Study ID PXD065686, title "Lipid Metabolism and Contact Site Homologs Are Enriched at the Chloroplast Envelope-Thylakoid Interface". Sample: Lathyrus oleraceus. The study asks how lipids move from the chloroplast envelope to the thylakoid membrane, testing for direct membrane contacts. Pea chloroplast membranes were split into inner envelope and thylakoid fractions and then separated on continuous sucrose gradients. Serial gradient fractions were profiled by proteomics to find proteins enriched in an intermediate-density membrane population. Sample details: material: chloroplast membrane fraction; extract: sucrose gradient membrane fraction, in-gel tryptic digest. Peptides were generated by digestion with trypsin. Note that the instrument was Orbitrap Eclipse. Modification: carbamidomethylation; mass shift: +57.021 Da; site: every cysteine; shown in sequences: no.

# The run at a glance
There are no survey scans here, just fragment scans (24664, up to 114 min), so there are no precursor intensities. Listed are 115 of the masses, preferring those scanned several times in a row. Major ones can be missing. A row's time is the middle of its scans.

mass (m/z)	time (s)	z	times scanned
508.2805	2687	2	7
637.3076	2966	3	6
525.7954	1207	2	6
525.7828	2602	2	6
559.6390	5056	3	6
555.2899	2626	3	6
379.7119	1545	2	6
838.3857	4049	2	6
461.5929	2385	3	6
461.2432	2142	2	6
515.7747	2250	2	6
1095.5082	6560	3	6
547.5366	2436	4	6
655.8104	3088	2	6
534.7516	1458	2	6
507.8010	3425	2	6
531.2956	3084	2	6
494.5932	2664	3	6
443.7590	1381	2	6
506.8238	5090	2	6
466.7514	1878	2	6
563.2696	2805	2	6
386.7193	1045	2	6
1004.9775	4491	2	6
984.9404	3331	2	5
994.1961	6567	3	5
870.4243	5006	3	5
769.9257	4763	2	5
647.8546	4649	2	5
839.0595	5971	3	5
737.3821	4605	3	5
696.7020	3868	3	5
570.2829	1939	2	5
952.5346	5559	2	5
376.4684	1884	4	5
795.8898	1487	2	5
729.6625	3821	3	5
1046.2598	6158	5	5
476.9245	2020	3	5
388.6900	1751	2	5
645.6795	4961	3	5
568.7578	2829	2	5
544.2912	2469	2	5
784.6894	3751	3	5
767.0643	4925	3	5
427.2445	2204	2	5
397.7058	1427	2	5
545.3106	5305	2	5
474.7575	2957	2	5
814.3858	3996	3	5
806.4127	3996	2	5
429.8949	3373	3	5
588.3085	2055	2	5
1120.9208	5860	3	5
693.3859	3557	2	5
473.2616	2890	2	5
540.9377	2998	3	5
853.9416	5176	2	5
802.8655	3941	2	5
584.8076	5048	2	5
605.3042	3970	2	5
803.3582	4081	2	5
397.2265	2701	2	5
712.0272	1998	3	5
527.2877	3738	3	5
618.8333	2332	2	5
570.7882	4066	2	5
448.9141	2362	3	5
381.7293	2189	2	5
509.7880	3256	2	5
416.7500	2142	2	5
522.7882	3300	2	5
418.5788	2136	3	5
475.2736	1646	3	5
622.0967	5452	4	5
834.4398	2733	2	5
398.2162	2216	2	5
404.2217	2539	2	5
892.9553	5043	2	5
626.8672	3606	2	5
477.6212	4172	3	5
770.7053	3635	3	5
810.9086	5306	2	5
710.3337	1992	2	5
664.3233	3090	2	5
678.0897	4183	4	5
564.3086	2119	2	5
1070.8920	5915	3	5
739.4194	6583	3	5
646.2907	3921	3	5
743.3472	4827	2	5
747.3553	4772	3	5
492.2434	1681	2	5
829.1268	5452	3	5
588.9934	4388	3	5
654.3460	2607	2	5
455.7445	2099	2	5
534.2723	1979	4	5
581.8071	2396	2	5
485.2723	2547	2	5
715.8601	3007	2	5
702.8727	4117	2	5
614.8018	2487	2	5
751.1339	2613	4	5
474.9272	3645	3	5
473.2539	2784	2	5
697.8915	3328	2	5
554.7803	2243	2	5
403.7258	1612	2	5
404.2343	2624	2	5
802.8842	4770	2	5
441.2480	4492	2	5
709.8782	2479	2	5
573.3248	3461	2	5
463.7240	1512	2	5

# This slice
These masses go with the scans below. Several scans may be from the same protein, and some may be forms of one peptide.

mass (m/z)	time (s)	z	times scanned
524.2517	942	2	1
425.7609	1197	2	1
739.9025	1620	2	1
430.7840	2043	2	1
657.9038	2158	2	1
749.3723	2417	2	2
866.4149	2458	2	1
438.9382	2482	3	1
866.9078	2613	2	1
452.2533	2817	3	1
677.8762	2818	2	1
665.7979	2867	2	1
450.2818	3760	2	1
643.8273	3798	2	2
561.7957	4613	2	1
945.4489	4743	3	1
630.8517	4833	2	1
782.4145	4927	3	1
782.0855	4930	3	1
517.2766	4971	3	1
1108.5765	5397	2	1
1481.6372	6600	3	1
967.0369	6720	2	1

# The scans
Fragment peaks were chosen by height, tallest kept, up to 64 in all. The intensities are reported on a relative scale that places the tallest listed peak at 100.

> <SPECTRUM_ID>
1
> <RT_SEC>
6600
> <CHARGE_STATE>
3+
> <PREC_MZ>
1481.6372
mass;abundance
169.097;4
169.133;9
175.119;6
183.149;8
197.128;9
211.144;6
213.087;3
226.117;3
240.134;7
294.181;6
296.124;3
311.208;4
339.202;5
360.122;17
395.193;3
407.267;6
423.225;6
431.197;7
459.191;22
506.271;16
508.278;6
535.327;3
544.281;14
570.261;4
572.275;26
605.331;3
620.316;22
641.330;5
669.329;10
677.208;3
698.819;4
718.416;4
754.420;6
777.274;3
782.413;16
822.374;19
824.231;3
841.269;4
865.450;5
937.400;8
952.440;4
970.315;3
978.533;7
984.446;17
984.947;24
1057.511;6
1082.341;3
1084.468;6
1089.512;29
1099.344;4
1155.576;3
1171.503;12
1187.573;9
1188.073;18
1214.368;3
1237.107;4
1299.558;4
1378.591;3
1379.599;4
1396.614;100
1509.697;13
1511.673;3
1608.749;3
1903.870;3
Fragment assignments: no ion series assigned
Hits: unassigned

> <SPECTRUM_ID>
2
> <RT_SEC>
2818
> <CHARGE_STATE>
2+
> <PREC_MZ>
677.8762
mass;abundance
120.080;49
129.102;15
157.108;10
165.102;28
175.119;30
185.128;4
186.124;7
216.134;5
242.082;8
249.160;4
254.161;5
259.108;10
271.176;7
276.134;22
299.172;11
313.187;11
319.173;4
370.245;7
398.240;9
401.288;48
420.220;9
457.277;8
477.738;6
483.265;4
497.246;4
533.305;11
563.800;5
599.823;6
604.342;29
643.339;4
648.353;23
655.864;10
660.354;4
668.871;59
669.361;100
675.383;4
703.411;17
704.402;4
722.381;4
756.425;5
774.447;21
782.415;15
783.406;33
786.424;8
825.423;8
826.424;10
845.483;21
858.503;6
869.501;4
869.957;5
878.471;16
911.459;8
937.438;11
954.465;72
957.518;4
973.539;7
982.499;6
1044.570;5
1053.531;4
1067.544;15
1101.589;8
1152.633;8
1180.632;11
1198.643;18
Fragment assignments: 157.108 = y1-H2O; 175.119 = y1; 185.128 = AI internal; 254.161 = b2; 271.176 = y2-NH3; 401.288 = y3; 420.220 = b9²⁺; 477.738 = b10²⁺; 497.246 = b5; 599.823 = y12²⁺; 668.871 = precursor-H2O²⁺; 669.361 = precursor-NH3²⁺; 782.415 = b8; 858.503 = y8; 937.438 = b10-NH3; 954.465 = b10; 1044.570 = y10; 1067.544 = b11; 1101.589 = y11; 1152.633 = a12; 1180.632 = b12; 1198.643 = y12
Hits: {"RPGGETAIGDIIR": 0.99}
Probably co-isolated: FQPSKPSTNAQAAVALTSGR [z=3] - 276.134 = b2; 319.173 = y3; 533.305 = y5; 604.342 = y6; 703.411 = y7; 774.447 = y8; 845.483 = y9; 973.539 = y10

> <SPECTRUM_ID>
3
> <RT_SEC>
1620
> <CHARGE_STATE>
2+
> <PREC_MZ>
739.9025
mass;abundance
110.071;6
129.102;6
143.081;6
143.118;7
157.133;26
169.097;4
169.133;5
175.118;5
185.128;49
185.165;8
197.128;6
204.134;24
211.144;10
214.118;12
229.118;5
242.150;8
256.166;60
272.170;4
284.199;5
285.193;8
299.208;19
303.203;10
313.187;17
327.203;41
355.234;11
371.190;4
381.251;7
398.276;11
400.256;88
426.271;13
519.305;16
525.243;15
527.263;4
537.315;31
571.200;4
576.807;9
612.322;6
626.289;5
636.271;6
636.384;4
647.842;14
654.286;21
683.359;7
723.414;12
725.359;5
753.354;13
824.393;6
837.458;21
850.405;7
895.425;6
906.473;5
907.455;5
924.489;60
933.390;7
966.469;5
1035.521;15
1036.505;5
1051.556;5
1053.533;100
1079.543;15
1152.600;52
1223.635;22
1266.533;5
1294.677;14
Fragment assignments: 110.071 = imm(H); 129.102 = y1-H2O; 143.081 = AA internal; 157.133 = a2; 169.133 = PV-CO internal; 185.128 = b2; 197.128 = PV internal; 204.134 = y2; 214.118 = AAA internal; 229.118 = VE internal; 242.150 = AAV internal; 256.166 = b3; 285.193 = y3-H2O; 299.208 = a4; 303.203 = y3; 313.187 = AAAV internal; 327.203 = b4; 371.190 = AAVE internal; 398.276 = a5; 400.256 = y4; 426.271 = b5; 537.315 = y5; 576.807 = y11²⁺; 612.322 = y12²⁺; 636.384 = y6; 647.842 = y13²⁺; 683.359 = y14²⁺; 723.414 = y7; 837.458 = y8; 906.473 = y9-H2O; 907.455 = y9-NH3; 924.489 = y9; 1035.521 = y10-H2O; 1036.505 = y10-NH3; 1051.556 = a11; 1053.533 = y10; 1079.543 = b11; 1152.600 = y11; 1223.635 = y12; 1294.677 = y13
Hits: {"LAAAVESNSVHPVGK": 0.99}

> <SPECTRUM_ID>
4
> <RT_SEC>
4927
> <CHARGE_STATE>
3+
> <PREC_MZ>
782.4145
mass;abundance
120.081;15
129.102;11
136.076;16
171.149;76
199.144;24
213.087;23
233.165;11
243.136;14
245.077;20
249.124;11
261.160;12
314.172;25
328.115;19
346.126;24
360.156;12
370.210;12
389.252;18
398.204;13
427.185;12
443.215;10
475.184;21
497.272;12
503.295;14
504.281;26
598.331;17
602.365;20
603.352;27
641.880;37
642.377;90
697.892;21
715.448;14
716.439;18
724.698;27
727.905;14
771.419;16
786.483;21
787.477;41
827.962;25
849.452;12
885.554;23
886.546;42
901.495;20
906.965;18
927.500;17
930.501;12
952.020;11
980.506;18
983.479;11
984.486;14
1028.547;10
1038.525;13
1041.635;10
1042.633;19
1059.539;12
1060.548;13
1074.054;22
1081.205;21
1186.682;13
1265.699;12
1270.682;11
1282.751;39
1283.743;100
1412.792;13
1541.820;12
Fragment assignments: 120.081 = imm(F); 129.102 = y1-H2O; 171.149 = a2; 199.144 = b2; 233.165 = FL-CO internal; 243.136 = LE internal; 245.077 = DE internal; 249.124 = TF internal; 261.160 = FL internal; 314.172 = b3; 328.115 = DET-H2O internal; 346.126 = DET internal; 389.252 = y3; 398.204 = PGSGV internal; 443.215 = b4; 497.272 = PGSGVV internal; 504.281 = y4; 603.352 = y5; 642.377 = y13²⁺; 697.892 = y14-H2O²⁺; 716.439 = y6; 771.419 = y15²⁺; 787.477 = y7; 827.962 = y16²⁺; 886.546 = y8; 901.495 = y17²⁺; 952.020 = y18²⁺; 1042.633 = y10; 1074.054 = y20²⁺; 1186.682 = y12; 1283.743 = y13; 1412.792 = y14; 1541.820 = y15
Hits: {"VVDETFLEEPGSGVVAIVN(+0.98)NKK": 0.90}

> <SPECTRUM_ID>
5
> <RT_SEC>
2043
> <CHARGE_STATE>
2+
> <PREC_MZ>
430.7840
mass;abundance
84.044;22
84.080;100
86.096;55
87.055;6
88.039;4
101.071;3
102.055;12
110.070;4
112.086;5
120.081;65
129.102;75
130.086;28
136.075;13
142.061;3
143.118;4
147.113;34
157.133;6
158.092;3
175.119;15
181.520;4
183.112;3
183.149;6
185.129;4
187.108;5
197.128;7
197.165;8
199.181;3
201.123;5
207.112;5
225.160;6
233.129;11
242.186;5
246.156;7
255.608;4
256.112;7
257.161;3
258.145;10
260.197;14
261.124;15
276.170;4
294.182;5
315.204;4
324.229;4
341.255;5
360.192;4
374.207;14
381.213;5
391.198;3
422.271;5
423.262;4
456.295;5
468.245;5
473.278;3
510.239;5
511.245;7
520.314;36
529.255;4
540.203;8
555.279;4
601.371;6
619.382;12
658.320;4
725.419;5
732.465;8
Fragment assignments: 84.080 = imm(K-NH3); 86.096 = imm(L/I); 129.102 = y1-H2O; 130.086 = y1-NH3; 136.075 = imm(Y); 147.113 = y1; 225.160 = b2-NH3; 242.186 = b2; 260.197 = y2; 324.229 = b3-NH3; 341.255 = b3; 360.192 = VPY internal; 374.207 = PYL internal; 422.271 = precursor-NH3²⁺; 423.262 = y3; 473.278 = LVPY internal; 520.314 = y4; 601.371 = b5; 619.382 = y5; 732.465 = y6
Hits: {"KLVPYLK": 0.99}

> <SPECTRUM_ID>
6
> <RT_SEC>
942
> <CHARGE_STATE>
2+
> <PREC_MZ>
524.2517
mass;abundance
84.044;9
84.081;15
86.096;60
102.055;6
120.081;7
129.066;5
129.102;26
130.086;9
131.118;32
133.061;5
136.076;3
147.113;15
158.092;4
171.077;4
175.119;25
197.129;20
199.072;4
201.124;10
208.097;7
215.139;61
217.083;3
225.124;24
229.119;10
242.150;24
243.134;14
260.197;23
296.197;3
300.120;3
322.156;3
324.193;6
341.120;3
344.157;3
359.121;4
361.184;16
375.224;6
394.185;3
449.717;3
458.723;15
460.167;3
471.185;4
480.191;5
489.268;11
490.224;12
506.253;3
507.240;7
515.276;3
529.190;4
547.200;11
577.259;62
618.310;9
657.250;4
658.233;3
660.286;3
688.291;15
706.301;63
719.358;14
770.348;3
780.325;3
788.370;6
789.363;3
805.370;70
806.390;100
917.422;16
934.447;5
Fragment assignments: 84.044 = imm(E-H2O); 86.096 = imm(L/I); 102.055 = a1; 158.092 = y1-NH3; 175.119 = y1; 199.072 = ES-H2O internal; 201.124 = VE-CO internal; 215.139 = a2; 217.083 = ES internal; 225.124 = b2-H2O; 229.119 = VE internal; 243.134 = b2; 324.193 = b3-H2O; 344.157 = y3-NH3; 361.184 = y3; 394.185 = y7-H2O²⁺; 490.224 = y4; 577.259 = y5; 688.291 = y6-H2O; 706.301 = y6; 805.370 = y7
Hits: {"EIVESEGER": 0.99}
Probably co-isolated: LQSTENDLK [z=2] - 147.113 = y1; 242.150 = b2; 260.197 = y2; 375.224 = y3; 489.268 = y4; 618.310 = y5; 719.358 = y6; 806.390 = y7; 934.447 = y8

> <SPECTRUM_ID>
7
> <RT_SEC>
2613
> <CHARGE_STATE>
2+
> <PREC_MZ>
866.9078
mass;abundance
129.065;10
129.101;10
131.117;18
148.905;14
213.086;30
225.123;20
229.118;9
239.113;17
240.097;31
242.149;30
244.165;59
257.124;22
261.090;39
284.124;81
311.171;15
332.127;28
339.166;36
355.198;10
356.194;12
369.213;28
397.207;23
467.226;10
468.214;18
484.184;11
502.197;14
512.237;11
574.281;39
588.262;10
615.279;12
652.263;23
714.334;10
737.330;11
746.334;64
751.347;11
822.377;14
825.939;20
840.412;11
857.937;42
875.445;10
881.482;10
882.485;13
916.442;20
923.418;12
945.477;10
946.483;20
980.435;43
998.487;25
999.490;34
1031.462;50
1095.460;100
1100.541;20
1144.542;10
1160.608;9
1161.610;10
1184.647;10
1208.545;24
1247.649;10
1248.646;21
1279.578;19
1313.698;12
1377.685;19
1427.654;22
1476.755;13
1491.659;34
Fragment assignments: 129.101 = y1-H2O; 225.123 = b2-NH3; 242.149 = b2; 284.124 = PDA internal; 397.207 = PDAI internal; 512.237 = PDAIN(+0.98) internal; 588.262 = y5-CH4SO; 652.263 = y5; 714.334 = y14-CH4SO²⁺; 737.330 = y14-H2O²⁺; 746.334 = y14²⁺; 916.442 = y9-CH4SO; 923.418 = y8; 980.435 = y9; 1031.462 = y10-CH4SO; 1095.460 = y10; 1144.542 = y11-CH4SO; 1208.545 = y11; 1279.578 = y12; 1427.654 = y14-CH4SO; 1491.659 = y14
Hits: {"LQPDAIN(+0.98)GTAVNM(+15.99)EDK": 0.99}

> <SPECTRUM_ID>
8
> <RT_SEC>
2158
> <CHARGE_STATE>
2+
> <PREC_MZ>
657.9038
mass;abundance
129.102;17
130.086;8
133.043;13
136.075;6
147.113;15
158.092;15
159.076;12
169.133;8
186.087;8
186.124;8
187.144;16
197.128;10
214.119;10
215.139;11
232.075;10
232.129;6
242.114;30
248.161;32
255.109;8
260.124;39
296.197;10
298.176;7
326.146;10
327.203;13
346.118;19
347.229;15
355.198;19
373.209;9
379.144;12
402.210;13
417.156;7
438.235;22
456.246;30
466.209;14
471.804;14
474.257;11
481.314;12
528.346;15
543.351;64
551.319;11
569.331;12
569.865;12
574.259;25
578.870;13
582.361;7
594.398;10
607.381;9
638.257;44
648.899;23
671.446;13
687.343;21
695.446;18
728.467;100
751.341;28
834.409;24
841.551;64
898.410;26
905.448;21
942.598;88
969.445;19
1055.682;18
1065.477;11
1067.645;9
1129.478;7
Fragment assignments: 129.102 = y1-H2O; 130.086 = y1-NH3; 147.113 = y1; 159.076 = b2; 169.133 = PV-CO internal; 186.124 = GK internal; 187.144 = TL-CO internal; 197.128 = PV internal; 215.139 = TL internal; 232.129 = a3; 242.114 = b3-H2O; 248.161 = y2; 260.124 = b3; 296.197 = PVV internal; 347.229 = y3; 355.198 = b4-H2O; 373.209 = b4; 456.246 = b5-H2O; 471.804 = y9²⁺; 474.257 = b5; 528.346 = y10²⁺; 543.351 = y5; 569.331 = b6-H2O; 569.865 = y11-H2O²⁺; 578.870 = y11²⁺; 607.381 = y12²⁺; 648.899 = precursor-H2O²⁺; 671.446 = y6; 728.467 = y7; 841.551 = y8; 942.598 = y9; 1055.682 = y10; 1067.645 = b11
Hits: {"TGTLTIGKPVVTK": 0.99}
Probably co-isolated: NACAFLGDGM(+15.99)SR [z=2] - 186.087 = b2; 346.118 = b3; 417.156 = b4; 466.209 = y4; 638.257 = y6; 751.341 = y7; 898.410 = y8; 969.445 = y9; 1129.478 = y10

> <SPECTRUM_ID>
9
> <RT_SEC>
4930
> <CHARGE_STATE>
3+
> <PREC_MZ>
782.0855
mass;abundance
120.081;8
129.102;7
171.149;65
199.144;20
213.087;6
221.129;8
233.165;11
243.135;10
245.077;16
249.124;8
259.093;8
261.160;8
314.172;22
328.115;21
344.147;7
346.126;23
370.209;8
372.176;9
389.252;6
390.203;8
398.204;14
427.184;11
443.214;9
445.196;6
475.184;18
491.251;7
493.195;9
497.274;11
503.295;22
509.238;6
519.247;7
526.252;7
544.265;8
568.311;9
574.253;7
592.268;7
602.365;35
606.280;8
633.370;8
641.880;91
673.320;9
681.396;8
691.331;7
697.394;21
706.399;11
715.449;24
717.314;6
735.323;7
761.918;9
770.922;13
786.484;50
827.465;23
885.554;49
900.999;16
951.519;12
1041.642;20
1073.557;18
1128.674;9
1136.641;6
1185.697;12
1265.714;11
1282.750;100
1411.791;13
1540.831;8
Relative to scan 4, the neutral mass is about 0.99 Da lighter. The peaks in common include that scan's b2, b3, b4 and y3. Moved by the same mass: scan 4's y4 to 503.295, y5 to 602.365, y6 to 715.449, y7 to 786.484, y8 to 885.554.
Fragment assignments: 120.081 = imm(F); 129.102 = y1-H2O; 171.149 = a2; 199.144 = b2; 221.129 = TF-CO internal; 233.165 = FL-CO internal; 243.135 = LE internal; 245.077 = DE internal; 249.124 = TF internal; 259.093 = EE internal; 261.160 = FL internal; 314.172 = b3; 328.115 = DET-H2O internal; 344.147 = VDE internal; 346.126 = DET internal; 372.176 = LEE internal; 389.252 = y3; 390.203 = FLE internal; 398.204 = PGSGV internal; 443.214 = b4; 445.196 = VDET internal; 491.251 = ETFL internal; 493.195 = DETF internal; 497.274 = PGSGVV internal; 503.295 = y4; 519.247 = FLEE internal; 526.252 = b5-H2O; 544.265 = b5; 602.365 = y5; 633.370 = y13-NH3²⁺; 641.880 = y13²⁺; 673.320 = b6-H2O; 691.331 = b6; 697.394 = y14-H2O²⁺; 706.399 = y14²⁺; 715.449 = y6; 761.918 = y15-H2O²⁺; 770.922 = y15²⁺; 786.484 = y7; 827.465 = y16²⁺; 885.554 = y8; 900.999 = y17²⁺; 951.519 = y18²⁺; 1041.642 = y10; 1073.557 = y20²⁺; 1128.674 = y11; 1185.697 = y12; 1265.714 = y13-NH3; 1282.750 = y13; 1411.791 = y14; 1540.831 = y15
Hits: {"VVDETFLEEPGSGVVAIVNNKK": 0.99}

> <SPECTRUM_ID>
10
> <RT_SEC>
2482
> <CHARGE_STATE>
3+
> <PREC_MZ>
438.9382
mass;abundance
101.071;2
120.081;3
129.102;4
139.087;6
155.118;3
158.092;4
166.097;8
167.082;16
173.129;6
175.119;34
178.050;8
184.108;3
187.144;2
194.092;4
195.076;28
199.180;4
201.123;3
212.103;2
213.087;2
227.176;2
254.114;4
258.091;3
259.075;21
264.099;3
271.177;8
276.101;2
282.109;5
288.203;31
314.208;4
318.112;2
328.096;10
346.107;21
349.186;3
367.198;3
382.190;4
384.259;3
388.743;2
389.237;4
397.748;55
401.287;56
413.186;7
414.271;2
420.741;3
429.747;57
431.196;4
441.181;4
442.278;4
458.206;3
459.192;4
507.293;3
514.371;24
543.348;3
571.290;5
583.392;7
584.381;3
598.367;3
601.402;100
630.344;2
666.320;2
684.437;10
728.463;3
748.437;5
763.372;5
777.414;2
Fragment assignments: 129.102 = y1-H2O; 543.348 = y5; 598.367 = y12-H2O²⁺; 728.463 = y7
Hits: {"TGTLTIGKPVVTK": 0.60, "anything else": 0.40}
Probably co-isolated: QM(+15.99)SLLLR [z=2] - 175.119 = y1; 276.101 = b2; 288.203 = y2; 401.287 = y3; 514.371 = y4; 601.402 = y5; 748.437 = y6

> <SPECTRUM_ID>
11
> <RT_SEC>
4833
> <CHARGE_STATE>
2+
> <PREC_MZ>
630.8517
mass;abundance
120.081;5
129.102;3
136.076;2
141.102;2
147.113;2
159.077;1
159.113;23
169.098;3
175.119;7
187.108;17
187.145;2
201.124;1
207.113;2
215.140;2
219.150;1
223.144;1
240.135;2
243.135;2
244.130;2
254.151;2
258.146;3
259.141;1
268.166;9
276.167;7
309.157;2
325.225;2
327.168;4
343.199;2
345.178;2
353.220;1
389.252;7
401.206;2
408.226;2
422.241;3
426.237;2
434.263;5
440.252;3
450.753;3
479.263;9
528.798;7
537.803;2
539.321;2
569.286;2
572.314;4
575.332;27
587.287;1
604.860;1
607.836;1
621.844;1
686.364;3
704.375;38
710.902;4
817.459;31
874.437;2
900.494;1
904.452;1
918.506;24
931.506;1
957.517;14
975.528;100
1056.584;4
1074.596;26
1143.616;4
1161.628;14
Fragment assignments: 159.077 = GT internal; 159.113 = a2; 169.098 = b2-H2O; 175.119 = y1; 187.108 = b2; 187.145 = TL-CO internal; 215.140 = TL internal; 240.135 = VGT-H2O internal; 243.135 = LE internal; 244.130 = SVG internal; 258.146 = VGT internal; 259.141 = y2-NH3; 268.166 = b3-H2O; 276.167 = y2; 343.199 = b4; 345.178 = SVGT internal; 389.252 = y3; 401.206 = GTLE internal; 426.237 = b5-H2O; 450.753 = y7-H2O²⁺; 479.263 = y8-H2O²⁺; 528.798 = y9-H2O²⁺; 537.803 = y9²⁺; 539.321 = b6-H2O; 572.314 = y10-H2O²⁺; 575.332 = y4; 621.844 = precursor-H2O²⁺; 704.375 = y5; 817.459 = y6; 900.494 = y7-H2O; 918.506 = y7; 957.517 = y8-H2O; 975.528 = y8; 1056.584 = y9-H2O; 1074.596 = y9; 1143.616 = y10-H2O; 1161.628 = y10
Hits: {"VSVGTLEWITR": 0.99}

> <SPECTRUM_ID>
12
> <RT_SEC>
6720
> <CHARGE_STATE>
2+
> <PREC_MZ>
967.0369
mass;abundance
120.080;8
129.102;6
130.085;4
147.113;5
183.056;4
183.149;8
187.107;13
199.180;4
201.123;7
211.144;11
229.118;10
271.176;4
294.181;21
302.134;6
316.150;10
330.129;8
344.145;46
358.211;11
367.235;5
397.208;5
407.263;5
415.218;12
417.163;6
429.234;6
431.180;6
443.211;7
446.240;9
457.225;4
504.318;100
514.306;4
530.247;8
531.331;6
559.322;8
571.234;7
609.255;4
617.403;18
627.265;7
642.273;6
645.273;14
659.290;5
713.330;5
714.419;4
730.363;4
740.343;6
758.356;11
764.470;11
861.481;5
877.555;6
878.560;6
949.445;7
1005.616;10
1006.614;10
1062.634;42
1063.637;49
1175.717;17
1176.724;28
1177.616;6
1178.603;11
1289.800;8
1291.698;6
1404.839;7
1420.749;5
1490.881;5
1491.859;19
Fragment assignments: 120.080 = imm(F); 129.102 = y1-H2O; 130.085 = y1-NH3; 147.113 = y1; 183.149 = LP-CO internal; 187.107 = VS internal; 201.123 = a2; 211.144 = LP internal; 229.118 = b2; 294.181 = y2; 302.134 = DVS internal; 316.150 = a3; 330.129 = DDV internal; 344.145 = b3; 358.211 = FLP internal; 407.263 = y3; 415.218 = a4; 417.163 = DDVS internal; 429.234 = SDLL internal; 443.211 = b4; 504.318 = y4; 530.247 = b5; 617.403 = y5; 627.265 = b6-H2O; 645.273 = b6; 730.363 = a7; 740.343 = b7-H2O; 758.356 = b7; 764.470 = y6; 877.555 = y7; 878.560 = y7 isotope; 1005.616 = y9; 1006.614 = y9 isotope; 1062.634 = y10; 1063.637 = y10 isotope; 1175.717 = y11
Hits: {"LDDVSDLLGGALFLPLFK": 0.99}

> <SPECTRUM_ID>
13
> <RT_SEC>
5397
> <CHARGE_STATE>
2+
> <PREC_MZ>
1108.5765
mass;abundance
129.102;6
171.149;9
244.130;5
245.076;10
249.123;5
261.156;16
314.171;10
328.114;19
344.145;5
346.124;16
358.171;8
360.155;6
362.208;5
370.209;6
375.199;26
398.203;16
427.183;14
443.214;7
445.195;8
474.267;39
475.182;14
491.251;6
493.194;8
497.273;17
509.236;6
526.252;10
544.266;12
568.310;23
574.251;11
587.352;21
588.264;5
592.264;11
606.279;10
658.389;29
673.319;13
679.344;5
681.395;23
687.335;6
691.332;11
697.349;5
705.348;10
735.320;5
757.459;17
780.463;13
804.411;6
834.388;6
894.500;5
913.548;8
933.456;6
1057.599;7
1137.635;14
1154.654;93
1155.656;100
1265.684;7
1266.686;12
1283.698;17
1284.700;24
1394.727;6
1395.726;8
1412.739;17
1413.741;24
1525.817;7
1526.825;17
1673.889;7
Compared with scan 9, the neutral mass is about 128.10 Da lighter. Shared peaks include that scan's b3, b4, b5 and b6. Shifted by that mass: that scan's y3 to 261.156 (y2 here), y4 to 375.199 (y3 here), y5 to 474.267 (y4 here), y6 to 587.352 (y5 here), y7 to 658.389 (y6 here).
Fragment assignments: 129.102 = y1-H2O; 171.149 = a2; 244.130 = y2-NH3; 245.076 = DE internal; 249.123 = TF internal; 261.156 = y2; 314.171 = b3; 328.114 = DET-H2O internal; 344.145 = VDE internal; 346.124 = DET internal; 358.171 = y3-NH3; 362.208 = TFL internal; 375.199 = y3; 398.203 = PGSGV internal; 443.214 = b4; 445.195 = VDET internal; 474.267 = y4; 491.251 = ETFL internal; 493.194 = DETF internal; 497.273 = PGSGVV internal; 526.252 = b5-H2O; 544.266 = b5; 587.352 = y5; 658.389 = y6; 673.319 = b6-H2O; 691.332 = b6; 757.459 = y7; 804.411 = b7; 913.548 = y9; 933.456 = b8; 1057.599 = y11; 1137.635 = y12-NH3; 1154.654 = y12; 1155.656 = y12 isotope; 1265.684 = y13-H2O; 1283.698 = y13; 1284.700 = y13 isotope; 1394.727 = y14-H2O; 1395.726 = y14-H2O isotope; 1412.739 = y14; 1413.741 = y14 isotope; 1525.817 = y15
Hits: {"VVDETFLEEPGSGVVAIVNNK": 0.99}

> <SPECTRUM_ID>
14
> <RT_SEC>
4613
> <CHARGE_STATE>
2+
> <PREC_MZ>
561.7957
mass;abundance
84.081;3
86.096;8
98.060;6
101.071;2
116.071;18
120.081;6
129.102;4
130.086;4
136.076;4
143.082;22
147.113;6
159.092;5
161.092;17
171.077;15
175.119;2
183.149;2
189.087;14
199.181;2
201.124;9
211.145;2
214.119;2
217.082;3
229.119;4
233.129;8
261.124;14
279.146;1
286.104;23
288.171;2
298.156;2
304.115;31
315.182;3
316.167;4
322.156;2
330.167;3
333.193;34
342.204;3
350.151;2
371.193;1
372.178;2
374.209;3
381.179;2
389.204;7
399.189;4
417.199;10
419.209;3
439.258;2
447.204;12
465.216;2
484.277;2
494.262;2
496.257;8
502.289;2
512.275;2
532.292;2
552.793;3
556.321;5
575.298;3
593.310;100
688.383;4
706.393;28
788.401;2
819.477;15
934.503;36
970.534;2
Fragment assignments: 84.081 = imm(K-NH3); 86.096 = imm(L/I); 129.102 = y1-H2O; 130.086 = y1-NH3; 136.076 = imm(Y); 147.113 = y1; 159.092 = imm(W); 161.092 = a2; 171.077 = b2-H2O; 183.149 = LP-CO internal; 189.087 = b2; 201.124 = DL-CO internal; 211.145 = LP internal; 217.082 = TD internal; 229.119 = DL internal; 233.129 = PY-CO internal; 261.124 = PY internal; 286.104 = b3-H2O; 304.115 = b3; 315.182 = y2-H2O; 316.167 = y2-NH3; 322.156 = YW-CO internal; 330.167 = TDL internal; 333.193 = y2; 342.204 = DLL internal; 350.151 = YW internal; 374.209 = LPY internal; 389.204 = a4; 399.189 = b4-H2O; 417.199 = b4; 439.258 = DLLP internal; 447.204 = PYW internal; 496.257 = y3; 512.275 = b5-H2O; 552.793 = precursor-H2O²⁺; 575.298 = y4-H2O; 593.310 = y4; 706.393 = y5; 819.477 = y6; 934.503 = y7
Hits: {"STDLLPYWK": 0.99}

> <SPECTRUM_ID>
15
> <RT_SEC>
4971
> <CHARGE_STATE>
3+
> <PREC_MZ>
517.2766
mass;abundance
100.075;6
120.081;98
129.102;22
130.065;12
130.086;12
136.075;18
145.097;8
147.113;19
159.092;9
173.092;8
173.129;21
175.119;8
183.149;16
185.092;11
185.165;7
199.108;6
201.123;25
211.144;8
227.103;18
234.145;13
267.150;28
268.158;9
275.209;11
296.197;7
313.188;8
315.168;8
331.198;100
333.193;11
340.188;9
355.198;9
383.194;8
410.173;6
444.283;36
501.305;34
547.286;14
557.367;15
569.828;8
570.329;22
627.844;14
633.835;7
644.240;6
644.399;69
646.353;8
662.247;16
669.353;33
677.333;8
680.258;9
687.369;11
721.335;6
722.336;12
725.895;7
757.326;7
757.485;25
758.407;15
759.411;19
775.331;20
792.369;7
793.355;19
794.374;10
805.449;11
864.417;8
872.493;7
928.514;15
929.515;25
Fragment assignments: 129.102 = y1-H2O; 130.086 = y1-NH3; 145.097 = a2; 147.113 = y1; 173.092 = b2; 234.145 = y2; 313.188 = y3-H2O; 331.198 = y3; 444.283 = y4; 557.367 = y5; 644.399 = y6; 662.247 = b7-H2O; 680.258 = b7; 757.485 = y7; 775.331 = b8-H2O
Hits: {"ATSDM(+15.99)TGLLSILPSK": 0.99}
Probably co-isolated: FFDPLGLAADPEKK [z=3] - 275.209 = y2; 410.173 = b3; 501.305 = y4; 677.333 = b6; 687.369 = y6; 758.407 = y7; 928.514 = y9

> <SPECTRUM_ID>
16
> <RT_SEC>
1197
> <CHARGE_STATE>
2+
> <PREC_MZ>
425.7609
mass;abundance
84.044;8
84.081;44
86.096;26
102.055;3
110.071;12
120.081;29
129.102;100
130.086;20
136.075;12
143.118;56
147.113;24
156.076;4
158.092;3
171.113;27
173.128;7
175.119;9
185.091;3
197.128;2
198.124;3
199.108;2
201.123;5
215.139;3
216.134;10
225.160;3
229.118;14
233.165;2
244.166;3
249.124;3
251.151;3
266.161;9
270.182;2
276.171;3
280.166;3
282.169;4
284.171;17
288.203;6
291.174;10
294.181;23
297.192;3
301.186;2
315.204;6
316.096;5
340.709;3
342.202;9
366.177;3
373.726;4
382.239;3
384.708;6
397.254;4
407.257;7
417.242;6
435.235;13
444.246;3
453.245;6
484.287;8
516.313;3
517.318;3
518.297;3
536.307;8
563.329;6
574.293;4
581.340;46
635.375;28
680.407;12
Fragment assignments: 84.081 = imm(K-NH3); 86.096 = imm(L/I); 110.071 = imm(H); 129.102 = y1-H2O; 130.086 = y1-NH3; 143.118 = a2; 147.113 = y1; 171.113 = b2; 266.161 = y2-H2O; 270.182 = b3; 282.169 = y5-H2O²⁺; 284.171 = y2; 291.174 = y5²⁺; 340.709 = y6²⁺; 397.254 = y3; 435.235 = PSLH internal; 484.287 = y4; 563.329 = y5-H2O; 581.340 = y5; 680.407 = y6
Hits: {"AVVPSLHK": 0.99}
Probably co-isolated: SKVEIFK [z=2] - 216.134 = b2; 294.181 = y2; 315.204 = b3; 444.246 = b4; 536.307 = y4; 635.375 = y5

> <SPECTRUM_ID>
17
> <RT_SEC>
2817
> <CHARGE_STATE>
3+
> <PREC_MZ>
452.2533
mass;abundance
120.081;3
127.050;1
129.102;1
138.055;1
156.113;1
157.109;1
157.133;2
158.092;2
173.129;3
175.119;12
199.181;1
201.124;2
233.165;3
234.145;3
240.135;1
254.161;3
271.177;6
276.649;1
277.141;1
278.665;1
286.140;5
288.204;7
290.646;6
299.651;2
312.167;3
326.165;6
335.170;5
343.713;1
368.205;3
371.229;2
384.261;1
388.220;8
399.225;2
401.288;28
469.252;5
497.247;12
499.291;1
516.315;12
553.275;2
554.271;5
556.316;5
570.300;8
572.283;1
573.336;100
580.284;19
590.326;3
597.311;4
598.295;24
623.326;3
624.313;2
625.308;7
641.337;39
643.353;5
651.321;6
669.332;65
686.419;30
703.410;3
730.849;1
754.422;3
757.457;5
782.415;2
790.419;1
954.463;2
Same neutral mass as scan 2, in a different charge state and at about the same time. Recurring here: scan 2's b2, b5, b8, b10, y1 and y3.
Fragment assignments: 157.109 = y1-H2O; 158.092 = y1-NH3; 175.119 = y1; 254.161 = b2; 271.177 = y2-NH3; 286.140 = IGD internal; 288.204 = y2; 290.646 = b6-H2O²⁺; 299.651 = b6²⁺; 326.165 = b7-H2O²⁺; 335.170 = b7²⁺; 343.713 = y6²⁺; 368.205 = b4; 384.261 = y3-NH3; 399.225 = IGDI internal; 401.288 = y3; 469.252 = a5; 497.247 = b5; 499.291 = y4-NH3; 516.315 = y4; 570.300 = a6; 573.336 = y5; 580.284 = b6-H2O; 598.295 = b6; 641.337 = a7; 651.321 = b7-H2O; 669.332 = b7; 686.419 = y6; 754.422 = a8; 757.457 = y7; 782.415 = b8; 954.463 = b10
Hits: {"RPGGETAIGDIIR": 0.99}

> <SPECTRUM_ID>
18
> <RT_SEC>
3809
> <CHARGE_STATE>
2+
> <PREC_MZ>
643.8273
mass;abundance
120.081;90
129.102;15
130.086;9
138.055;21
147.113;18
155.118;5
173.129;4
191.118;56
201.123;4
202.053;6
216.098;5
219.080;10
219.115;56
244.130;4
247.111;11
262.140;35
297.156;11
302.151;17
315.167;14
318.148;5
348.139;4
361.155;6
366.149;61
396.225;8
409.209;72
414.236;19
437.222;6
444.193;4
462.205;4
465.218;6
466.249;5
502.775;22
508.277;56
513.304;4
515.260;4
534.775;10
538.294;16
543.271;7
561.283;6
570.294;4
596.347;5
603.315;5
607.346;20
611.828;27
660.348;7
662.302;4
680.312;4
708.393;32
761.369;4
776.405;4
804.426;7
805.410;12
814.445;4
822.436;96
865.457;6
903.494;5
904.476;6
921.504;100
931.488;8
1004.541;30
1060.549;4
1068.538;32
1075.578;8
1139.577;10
Fragment assignments: 120.081 = imm(F); 129.102 = y1-H2O; 130.086 = y1-NH3; 147.113 = y1; 173.129 = TV-CO internal; 191.118 = a2; 201.123 = TV internal; 216.098 = NT internal; 219.080 = AM(+15.99) internal; 219.115 = b2; 244.130 = y2-H2O; 247.111 = M(+15.99)V internal; 262.140 = y2; 297.156 = VNT-H2O internal; 302.151 = b3-CH4SO; 315.167 = VNT internal; 318.148 = AM(+15.99)V internal; 348.139 = b3-H2O; 361.155 = M(+15.99)VN internal; 366.149 = b3; 409.209 = y3; 414.236 = VNTV internal; 437.222 = a4; 462.205 = M(+15.99)VNT internal; 465.218 = b4; 502.775 = y9-CH4SO²⁺; 508.277 = y4; 515.260 = b5-CH4SO; 534.775 = y9²⁺; 538.294 = y10-CH4SO²⁺; 561.283 = y10-H2O²⁺; 570.294 = y10²⁺; 607.346 = y5; 611.828 = precursor-CH4SO²⁺; 662.302 = b6-H2O; 680.312 = b6; 708.393 = y6; 761.369 = b7-H2O; 804.426 = y7-H2O; 805.410 = y7-NH3; 814.445 = b8-CH4SO; 822.436 = y7; 903.494 = y8-H2O; 904.476 = y8-NH3; 921.504 = y8; 1004.541 = y9-CH4SO; 1068.538 = y9; 1075.578 = y10-CH4SO; 1139.577 = y10
Hits: {"FAM(+15.99)VNTVVFDK": 0.99}

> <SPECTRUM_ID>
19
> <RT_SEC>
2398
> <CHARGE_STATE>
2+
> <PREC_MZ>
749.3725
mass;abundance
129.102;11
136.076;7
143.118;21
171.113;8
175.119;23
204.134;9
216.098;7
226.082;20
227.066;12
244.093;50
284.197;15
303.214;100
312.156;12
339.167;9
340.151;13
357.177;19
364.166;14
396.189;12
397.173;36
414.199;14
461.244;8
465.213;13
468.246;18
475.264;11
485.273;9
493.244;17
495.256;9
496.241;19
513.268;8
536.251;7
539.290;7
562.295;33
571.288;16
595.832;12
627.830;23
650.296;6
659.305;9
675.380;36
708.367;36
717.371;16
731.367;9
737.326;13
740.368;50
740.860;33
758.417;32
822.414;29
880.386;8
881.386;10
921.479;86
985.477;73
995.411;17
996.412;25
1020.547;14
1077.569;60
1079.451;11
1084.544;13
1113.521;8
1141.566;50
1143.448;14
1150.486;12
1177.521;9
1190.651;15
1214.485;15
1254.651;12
Fragment assignments: 136.076 = imm(Y); 143.118 = IG-CO internal; 171.113 = IG internal; 175.119 = y1; 216.098 = a2; 226.082 = b2-H2O; 227.066 = b2-NH3; 244.093 = b2; 303.214 = y2; 339.167 = b3-H2O; 340.151 = b3-NH3; 357.177 = b3; 396.189 = b4-H2O; 397.173 = b4-NH3; 414.199 = b4; 461.244 = y8-CH4SO²⁺; 475.264 = y4; 485.273 = a5; 493.244 = y8²⁺; 495.256 = b5-H2O; 496.241 = b5-NH3; 513.268 = b5; 539.290 = y10-CH4SO²⁺; 562.295 = y5; 571.288 = y10²⁺; 595.832 = y11-CH4SO²⁺; 627.830 = y11²⁺; 659.305 = b6-NH3; 675.380 = y6; 717.371 = precursor-CH4SO²⁺; 740.368 = precursor-H2O²⁺; 740.860 = precursor-NH3²⁺; 758.417 = y7-CH4SO; 822.414 = y7; 921.479 = y8-CH4SO; 985.477 = y8; 1020.547 = y9-CH4SO; 1077.569 = y10-CH4SO; 1084.544 = y9; 1141.566 = y10; 1177.521 = b11-H2O; 1190.651 = y11-CH4SO; 1254.651 = y11
Hits: {"QDIGVYM(+15.99)LSGDKR": 0.99}

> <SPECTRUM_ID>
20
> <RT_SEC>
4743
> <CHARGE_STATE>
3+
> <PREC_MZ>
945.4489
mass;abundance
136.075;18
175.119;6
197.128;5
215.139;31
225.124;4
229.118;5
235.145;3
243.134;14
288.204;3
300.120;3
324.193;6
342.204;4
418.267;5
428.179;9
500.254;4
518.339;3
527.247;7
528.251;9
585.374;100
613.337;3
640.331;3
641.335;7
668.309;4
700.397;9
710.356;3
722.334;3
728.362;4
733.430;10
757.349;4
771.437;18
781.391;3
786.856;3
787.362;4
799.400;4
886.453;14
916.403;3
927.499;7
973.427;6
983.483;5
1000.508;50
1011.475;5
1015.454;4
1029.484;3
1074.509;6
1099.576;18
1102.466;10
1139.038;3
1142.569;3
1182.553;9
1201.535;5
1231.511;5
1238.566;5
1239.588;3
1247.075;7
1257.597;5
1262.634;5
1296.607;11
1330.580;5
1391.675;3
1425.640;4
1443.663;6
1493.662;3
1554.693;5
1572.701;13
Fragment assignments: 136.075 = imm(Y); 175.119 = y1; 215.139 = a2; 225.124 = b2-H2O; 229.118 = VE internal; 243.134 = b2; 288.204 = y2; 300.120 = DPS internal; 324.193 = b3-H2O; 342.204 = b3; 585.374 = y5; 700.397 = y6; 722.334 = b13²⁺; 771.437 = y7; 786.856 = b14²⁺; 787.362 = b14²⁺ isotope; 983.483 = y9-NH3; 1000.508 = y9; 1011.475 = b9-H2O; 1029.484 = b9; 1074.509 = y19²⁺; 1099.576 = y10; 1139.038 = y20²⁺; 1142.569 = b10; 1182.553 = y21²⁺; 1238.566 = y22-NH3²⁺; 1239.588 = b11-H2O; 1247.075 = y22²⁺; 1257.597 = b11; 1262.634 = y11; 1296.607 = y23²⁺; 1391.675 = y12; 1425.640 = b13-H2O; 1443.663 = b13; 1554.693 = b14-H2O; 1572.701 = b14
Hits: {"EIVESEGERIDADEYVNDADPSILR": 0.99}

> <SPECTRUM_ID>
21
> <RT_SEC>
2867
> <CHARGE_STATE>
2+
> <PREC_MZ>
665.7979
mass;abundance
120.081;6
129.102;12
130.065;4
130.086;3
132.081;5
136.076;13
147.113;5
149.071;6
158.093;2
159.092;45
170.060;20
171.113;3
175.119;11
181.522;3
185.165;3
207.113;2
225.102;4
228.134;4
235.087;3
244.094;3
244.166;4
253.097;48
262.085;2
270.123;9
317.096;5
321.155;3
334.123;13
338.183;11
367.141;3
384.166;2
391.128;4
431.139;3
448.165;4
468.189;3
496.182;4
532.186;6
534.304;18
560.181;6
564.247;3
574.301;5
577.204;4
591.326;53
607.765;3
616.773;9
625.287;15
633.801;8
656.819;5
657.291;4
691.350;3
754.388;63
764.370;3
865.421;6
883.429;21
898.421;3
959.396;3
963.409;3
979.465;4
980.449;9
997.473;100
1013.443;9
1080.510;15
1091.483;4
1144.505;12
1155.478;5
Fragment assignments: 136.076 = imm(Y); 158.093 = y1-NH3; 159.092 = imm(W); 175.119 = y1; 244.094 = NE internal; 262.085 = M(+15.99)N internal; 270.123 = b2-CH4SO; 321.155 = y2-NH3; 334.123 = b2; 338.183 = y2; 384.166 = b3-CH4SO; 391.128 = M(+15.99)NE internal; 431.139 = b3-NH3; 448.165 = b3; 534.304 = y4; 560.181 = b4-NH3; 564.247 = y9-NH3²⁺; 574.301 = y5-NH3; 577.204 = b4; 591.326 = y5; 633.801 = precursor-CH4SO²⁺; 657.291 = precursor-NH3²⁺; 754.388 = y6; 865.421 = y7-H2O; 883.429 = y7; 979.465 = y8-H2O; 980.449 = y8-NH3; 997.473 = y8; 1080.510 = y9-CH4SO; 1144.505 = y9
Hits: {"WM(+15.99)NEYGPVYR": 0.99}

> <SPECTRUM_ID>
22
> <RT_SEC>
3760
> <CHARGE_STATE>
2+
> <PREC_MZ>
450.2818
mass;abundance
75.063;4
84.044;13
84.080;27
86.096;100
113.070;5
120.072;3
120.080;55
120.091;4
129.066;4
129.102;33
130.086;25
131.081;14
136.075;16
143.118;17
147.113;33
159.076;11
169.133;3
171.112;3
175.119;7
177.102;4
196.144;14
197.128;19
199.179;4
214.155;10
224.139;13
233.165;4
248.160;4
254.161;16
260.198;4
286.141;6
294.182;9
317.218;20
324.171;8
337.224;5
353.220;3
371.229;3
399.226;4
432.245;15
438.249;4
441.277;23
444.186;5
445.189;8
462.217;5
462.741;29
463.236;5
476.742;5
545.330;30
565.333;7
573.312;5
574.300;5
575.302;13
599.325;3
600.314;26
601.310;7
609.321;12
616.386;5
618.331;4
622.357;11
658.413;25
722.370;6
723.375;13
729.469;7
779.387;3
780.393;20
Fragment assignments: 84.044 = imm(Q-NH3); 84.080 = imm(K-NH3); 86.096 = imm(L/I); 129.102 = y1-H2O; 130.086 = y1-NH3; 147.113 = y1; 214.155 = a2; 224.139 = b2-H2O; 260.198 = y2; 286.141 = LDG internal; 317.218 = y3; 337.224 = b3-H2O; 399.226 = ILDG internal; 432.245 = y4; 441.277 = precursor-H2O²⁺; 545.330 = y5; 565.333 = b5-H2O; 622.357 = b6-H2O; 658.413 = y6
Hits: {"QLILDGLK": 0.99}

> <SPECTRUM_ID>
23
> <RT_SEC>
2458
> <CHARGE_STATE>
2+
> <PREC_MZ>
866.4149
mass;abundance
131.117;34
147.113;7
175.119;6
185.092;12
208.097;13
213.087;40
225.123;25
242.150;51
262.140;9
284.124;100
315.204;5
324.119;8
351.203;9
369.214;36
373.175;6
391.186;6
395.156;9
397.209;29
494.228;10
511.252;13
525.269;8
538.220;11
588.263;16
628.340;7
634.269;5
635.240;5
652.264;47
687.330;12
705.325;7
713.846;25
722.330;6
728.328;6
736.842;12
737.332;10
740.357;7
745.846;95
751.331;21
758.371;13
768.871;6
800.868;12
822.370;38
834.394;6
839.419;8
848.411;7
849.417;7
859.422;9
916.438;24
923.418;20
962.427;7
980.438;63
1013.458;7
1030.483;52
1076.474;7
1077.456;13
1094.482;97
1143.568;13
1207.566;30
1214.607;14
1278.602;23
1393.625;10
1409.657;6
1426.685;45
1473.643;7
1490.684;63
Relative to scan 7, the neutral mass is about 0.99 Da lighter. Shared peaks include scan 7's b2, y5, y8 and y9. Shifted by that mass, divided by the ion's charge: that scan's y10 to 1094.482, y11 to 1207.566, y12 to 1278.602, y14 to 1490.684, y14²⁺ to 745.846.
Fragment assignments: 147.113 = y1; 185.092 = PD-CO internal; 213.087 = PD internal; 225.123 = b2-NH3; 242.150 = b2; 262.140 = y2; 284.124 = PDA internal; 373.175 = y3-H2O; 391.186 = y3; 397.209 = PDAI internal; 511.252 = PDAIN internal; 525.269 = b5; 538.220 = y4; 588.263 = y5-CH4SO; 635.240 = y5-NH3; 652.264 = y5; 687.330 = y6-CH4SO; 713.846 = y14-CH4SO²⁺; 736.842 = y14-H2O²⁺; 737.332 = y14-NH3²⁺; 745.846 = y14²⁺; 751.331 = y6; 758.371 = y7-CH4SO; 800.868 = y15-H2O²⁺; 822.370 = y7; 859.422 = y8-CH4SO; 916.438 = y9-CH4SO; 923.418 = y8; 962.427 = y9-H2O; 980.438 = y9; 1030.483 = y10-CH4SO; 1076.474 = y10-H2O; 1077.456 = y10-NH3; 1094.482 = y10; 1143.568 = y11-CH4SO; 1207.566 = y11; 1214.607 = y12-CH4SO; 1278.602 = y12; 1393.625 = y13; 1426.685 = y14-CH4SO; 1490.684 = y14
Hits: {"LQPDAINGTAVNM(+15.99)EDK": 0.99}

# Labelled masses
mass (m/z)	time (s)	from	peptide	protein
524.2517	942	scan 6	EIVESEGER	Carotene epsilon-monooxygenase, chloroplastic (A0A9D5A5C6)
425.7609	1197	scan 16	AVVPSLHK	Carotene epsilon-monooxygenase, chloroplastic (A0A9D5A5C6)
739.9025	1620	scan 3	LAAAVESNSVHPVGK	Polyamine N-acetyltransferase 1 (A0A9D4VMG0)
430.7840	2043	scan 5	KLVPYLK	Sphingoid long-chain bases kinase 2 (A0A9D4XY78)
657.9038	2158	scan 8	TGTLTIGKPVVTK	Polyamine N-acetyltransferase 1 (A0A9D4VMG0)
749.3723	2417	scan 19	QDIGVYM(+15.99)LSGDKR	Polyamine N-acetyltransferase 1 (A0A9D4VMG0)
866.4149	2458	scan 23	LQPDAINGTAVNM(+15.99)EDK	Carotene epsilon-monooxygenase, chloroplastic (A0A9D5A5C6)
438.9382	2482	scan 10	TGTLTIGKPVVTK (uncertain)	Polyamine N-acetyltransferase 1 (A0A9D4VMG0), if the peptide is right
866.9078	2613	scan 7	LQPDAIN(+0.98)GTAVNM(+15.99)EDK	Carotene epsilon-monooxygenase, chloroplastic (A0A9D5A5C6)
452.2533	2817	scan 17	RPGGETAIGDIIR	Polyamine N-acetyltransferase 1 (A0A9D4VMG0)
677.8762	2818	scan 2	RPGGETAIGDIIR	Polyamine N-acetyltransferase 1 (A0A9D4VMG0)
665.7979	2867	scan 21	WM(+15.99)NEYGPVYR	Carotene epsilon-monooxygenase, chloroplastic (A0A9D5A5C6)
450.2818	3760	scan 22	QLILDGLK	Polyamine N-acetyltransferase 1 (A0A9D4VMG0)
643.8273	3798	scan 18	FAM(+15.99)VNTVVFDK	Polyamine N-acetyltransferase 1 (A0A9D4VMG0)
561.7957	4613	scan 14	STDLLPYWK	Carotene epsilon-monooxygenase, chloroplastic (A0A9D5A5C6)
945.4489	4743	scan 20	EIVESEGERIDADEYVNDADPSILR	Carotene epsilon-monooxygenase, chloroplastic (A0A9D5A5C6)
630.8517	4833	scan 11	VSVGTLEWITR	Polyamine N-acetyltransferase 1 (A0A9D4VMG0)
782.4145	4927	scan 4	VVDETFLEEPGSGVVAIVN(+0.98)NKK	Polyamine N-acetyltransferase 1 (A0A9D4VMG0)
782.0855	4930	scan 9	VVDETFLEEPGSGVVAIVNNKK	Polyamine N-acetyltransferase 1 (A0A9D4VMG0)
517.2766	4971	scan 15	ATSDM(+15.99)TGLLSILPSK	Polyamine N-acetyltransferase 1 (A0A9D4VMG0)
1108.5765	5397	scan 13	VVDETFLEEPGSGVVAIVNNK	Polyamine N-acetyltransferase 1 (A0A9D4VMG0)
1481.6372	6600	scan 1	not assigned	-
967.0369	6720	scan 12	LDDVSDLLGGALFLPLFK	Carotene epsilon-monooxygenase, chloroplastic (A0A9D5A5C6)

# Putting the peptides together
- Scans 2, 3, 4, 8, 9, 11, 13, 15, 17, 18, 19 and 22: 10 peptides of Polyamine N-acetyltransferase 1 (KIW84_072501, A0A9D4VMG0). These scans cover residues 287-294, 357-371, 458-470, 576-599, 627-641, 657-689 and 740-752 of its 941 residues. Scan 10 may belong here too.
- Scans 6, 7, 12, 14, 16, 20, 21 and 23: 7 peptides of Carotene epsilon-monooxygenase, chloroplastic (KIW84_062084, A0A9D5A5C6). These scans cover residues 84-111, 169-176, 198-213, 255-263 and 331-355 of its 418 residues.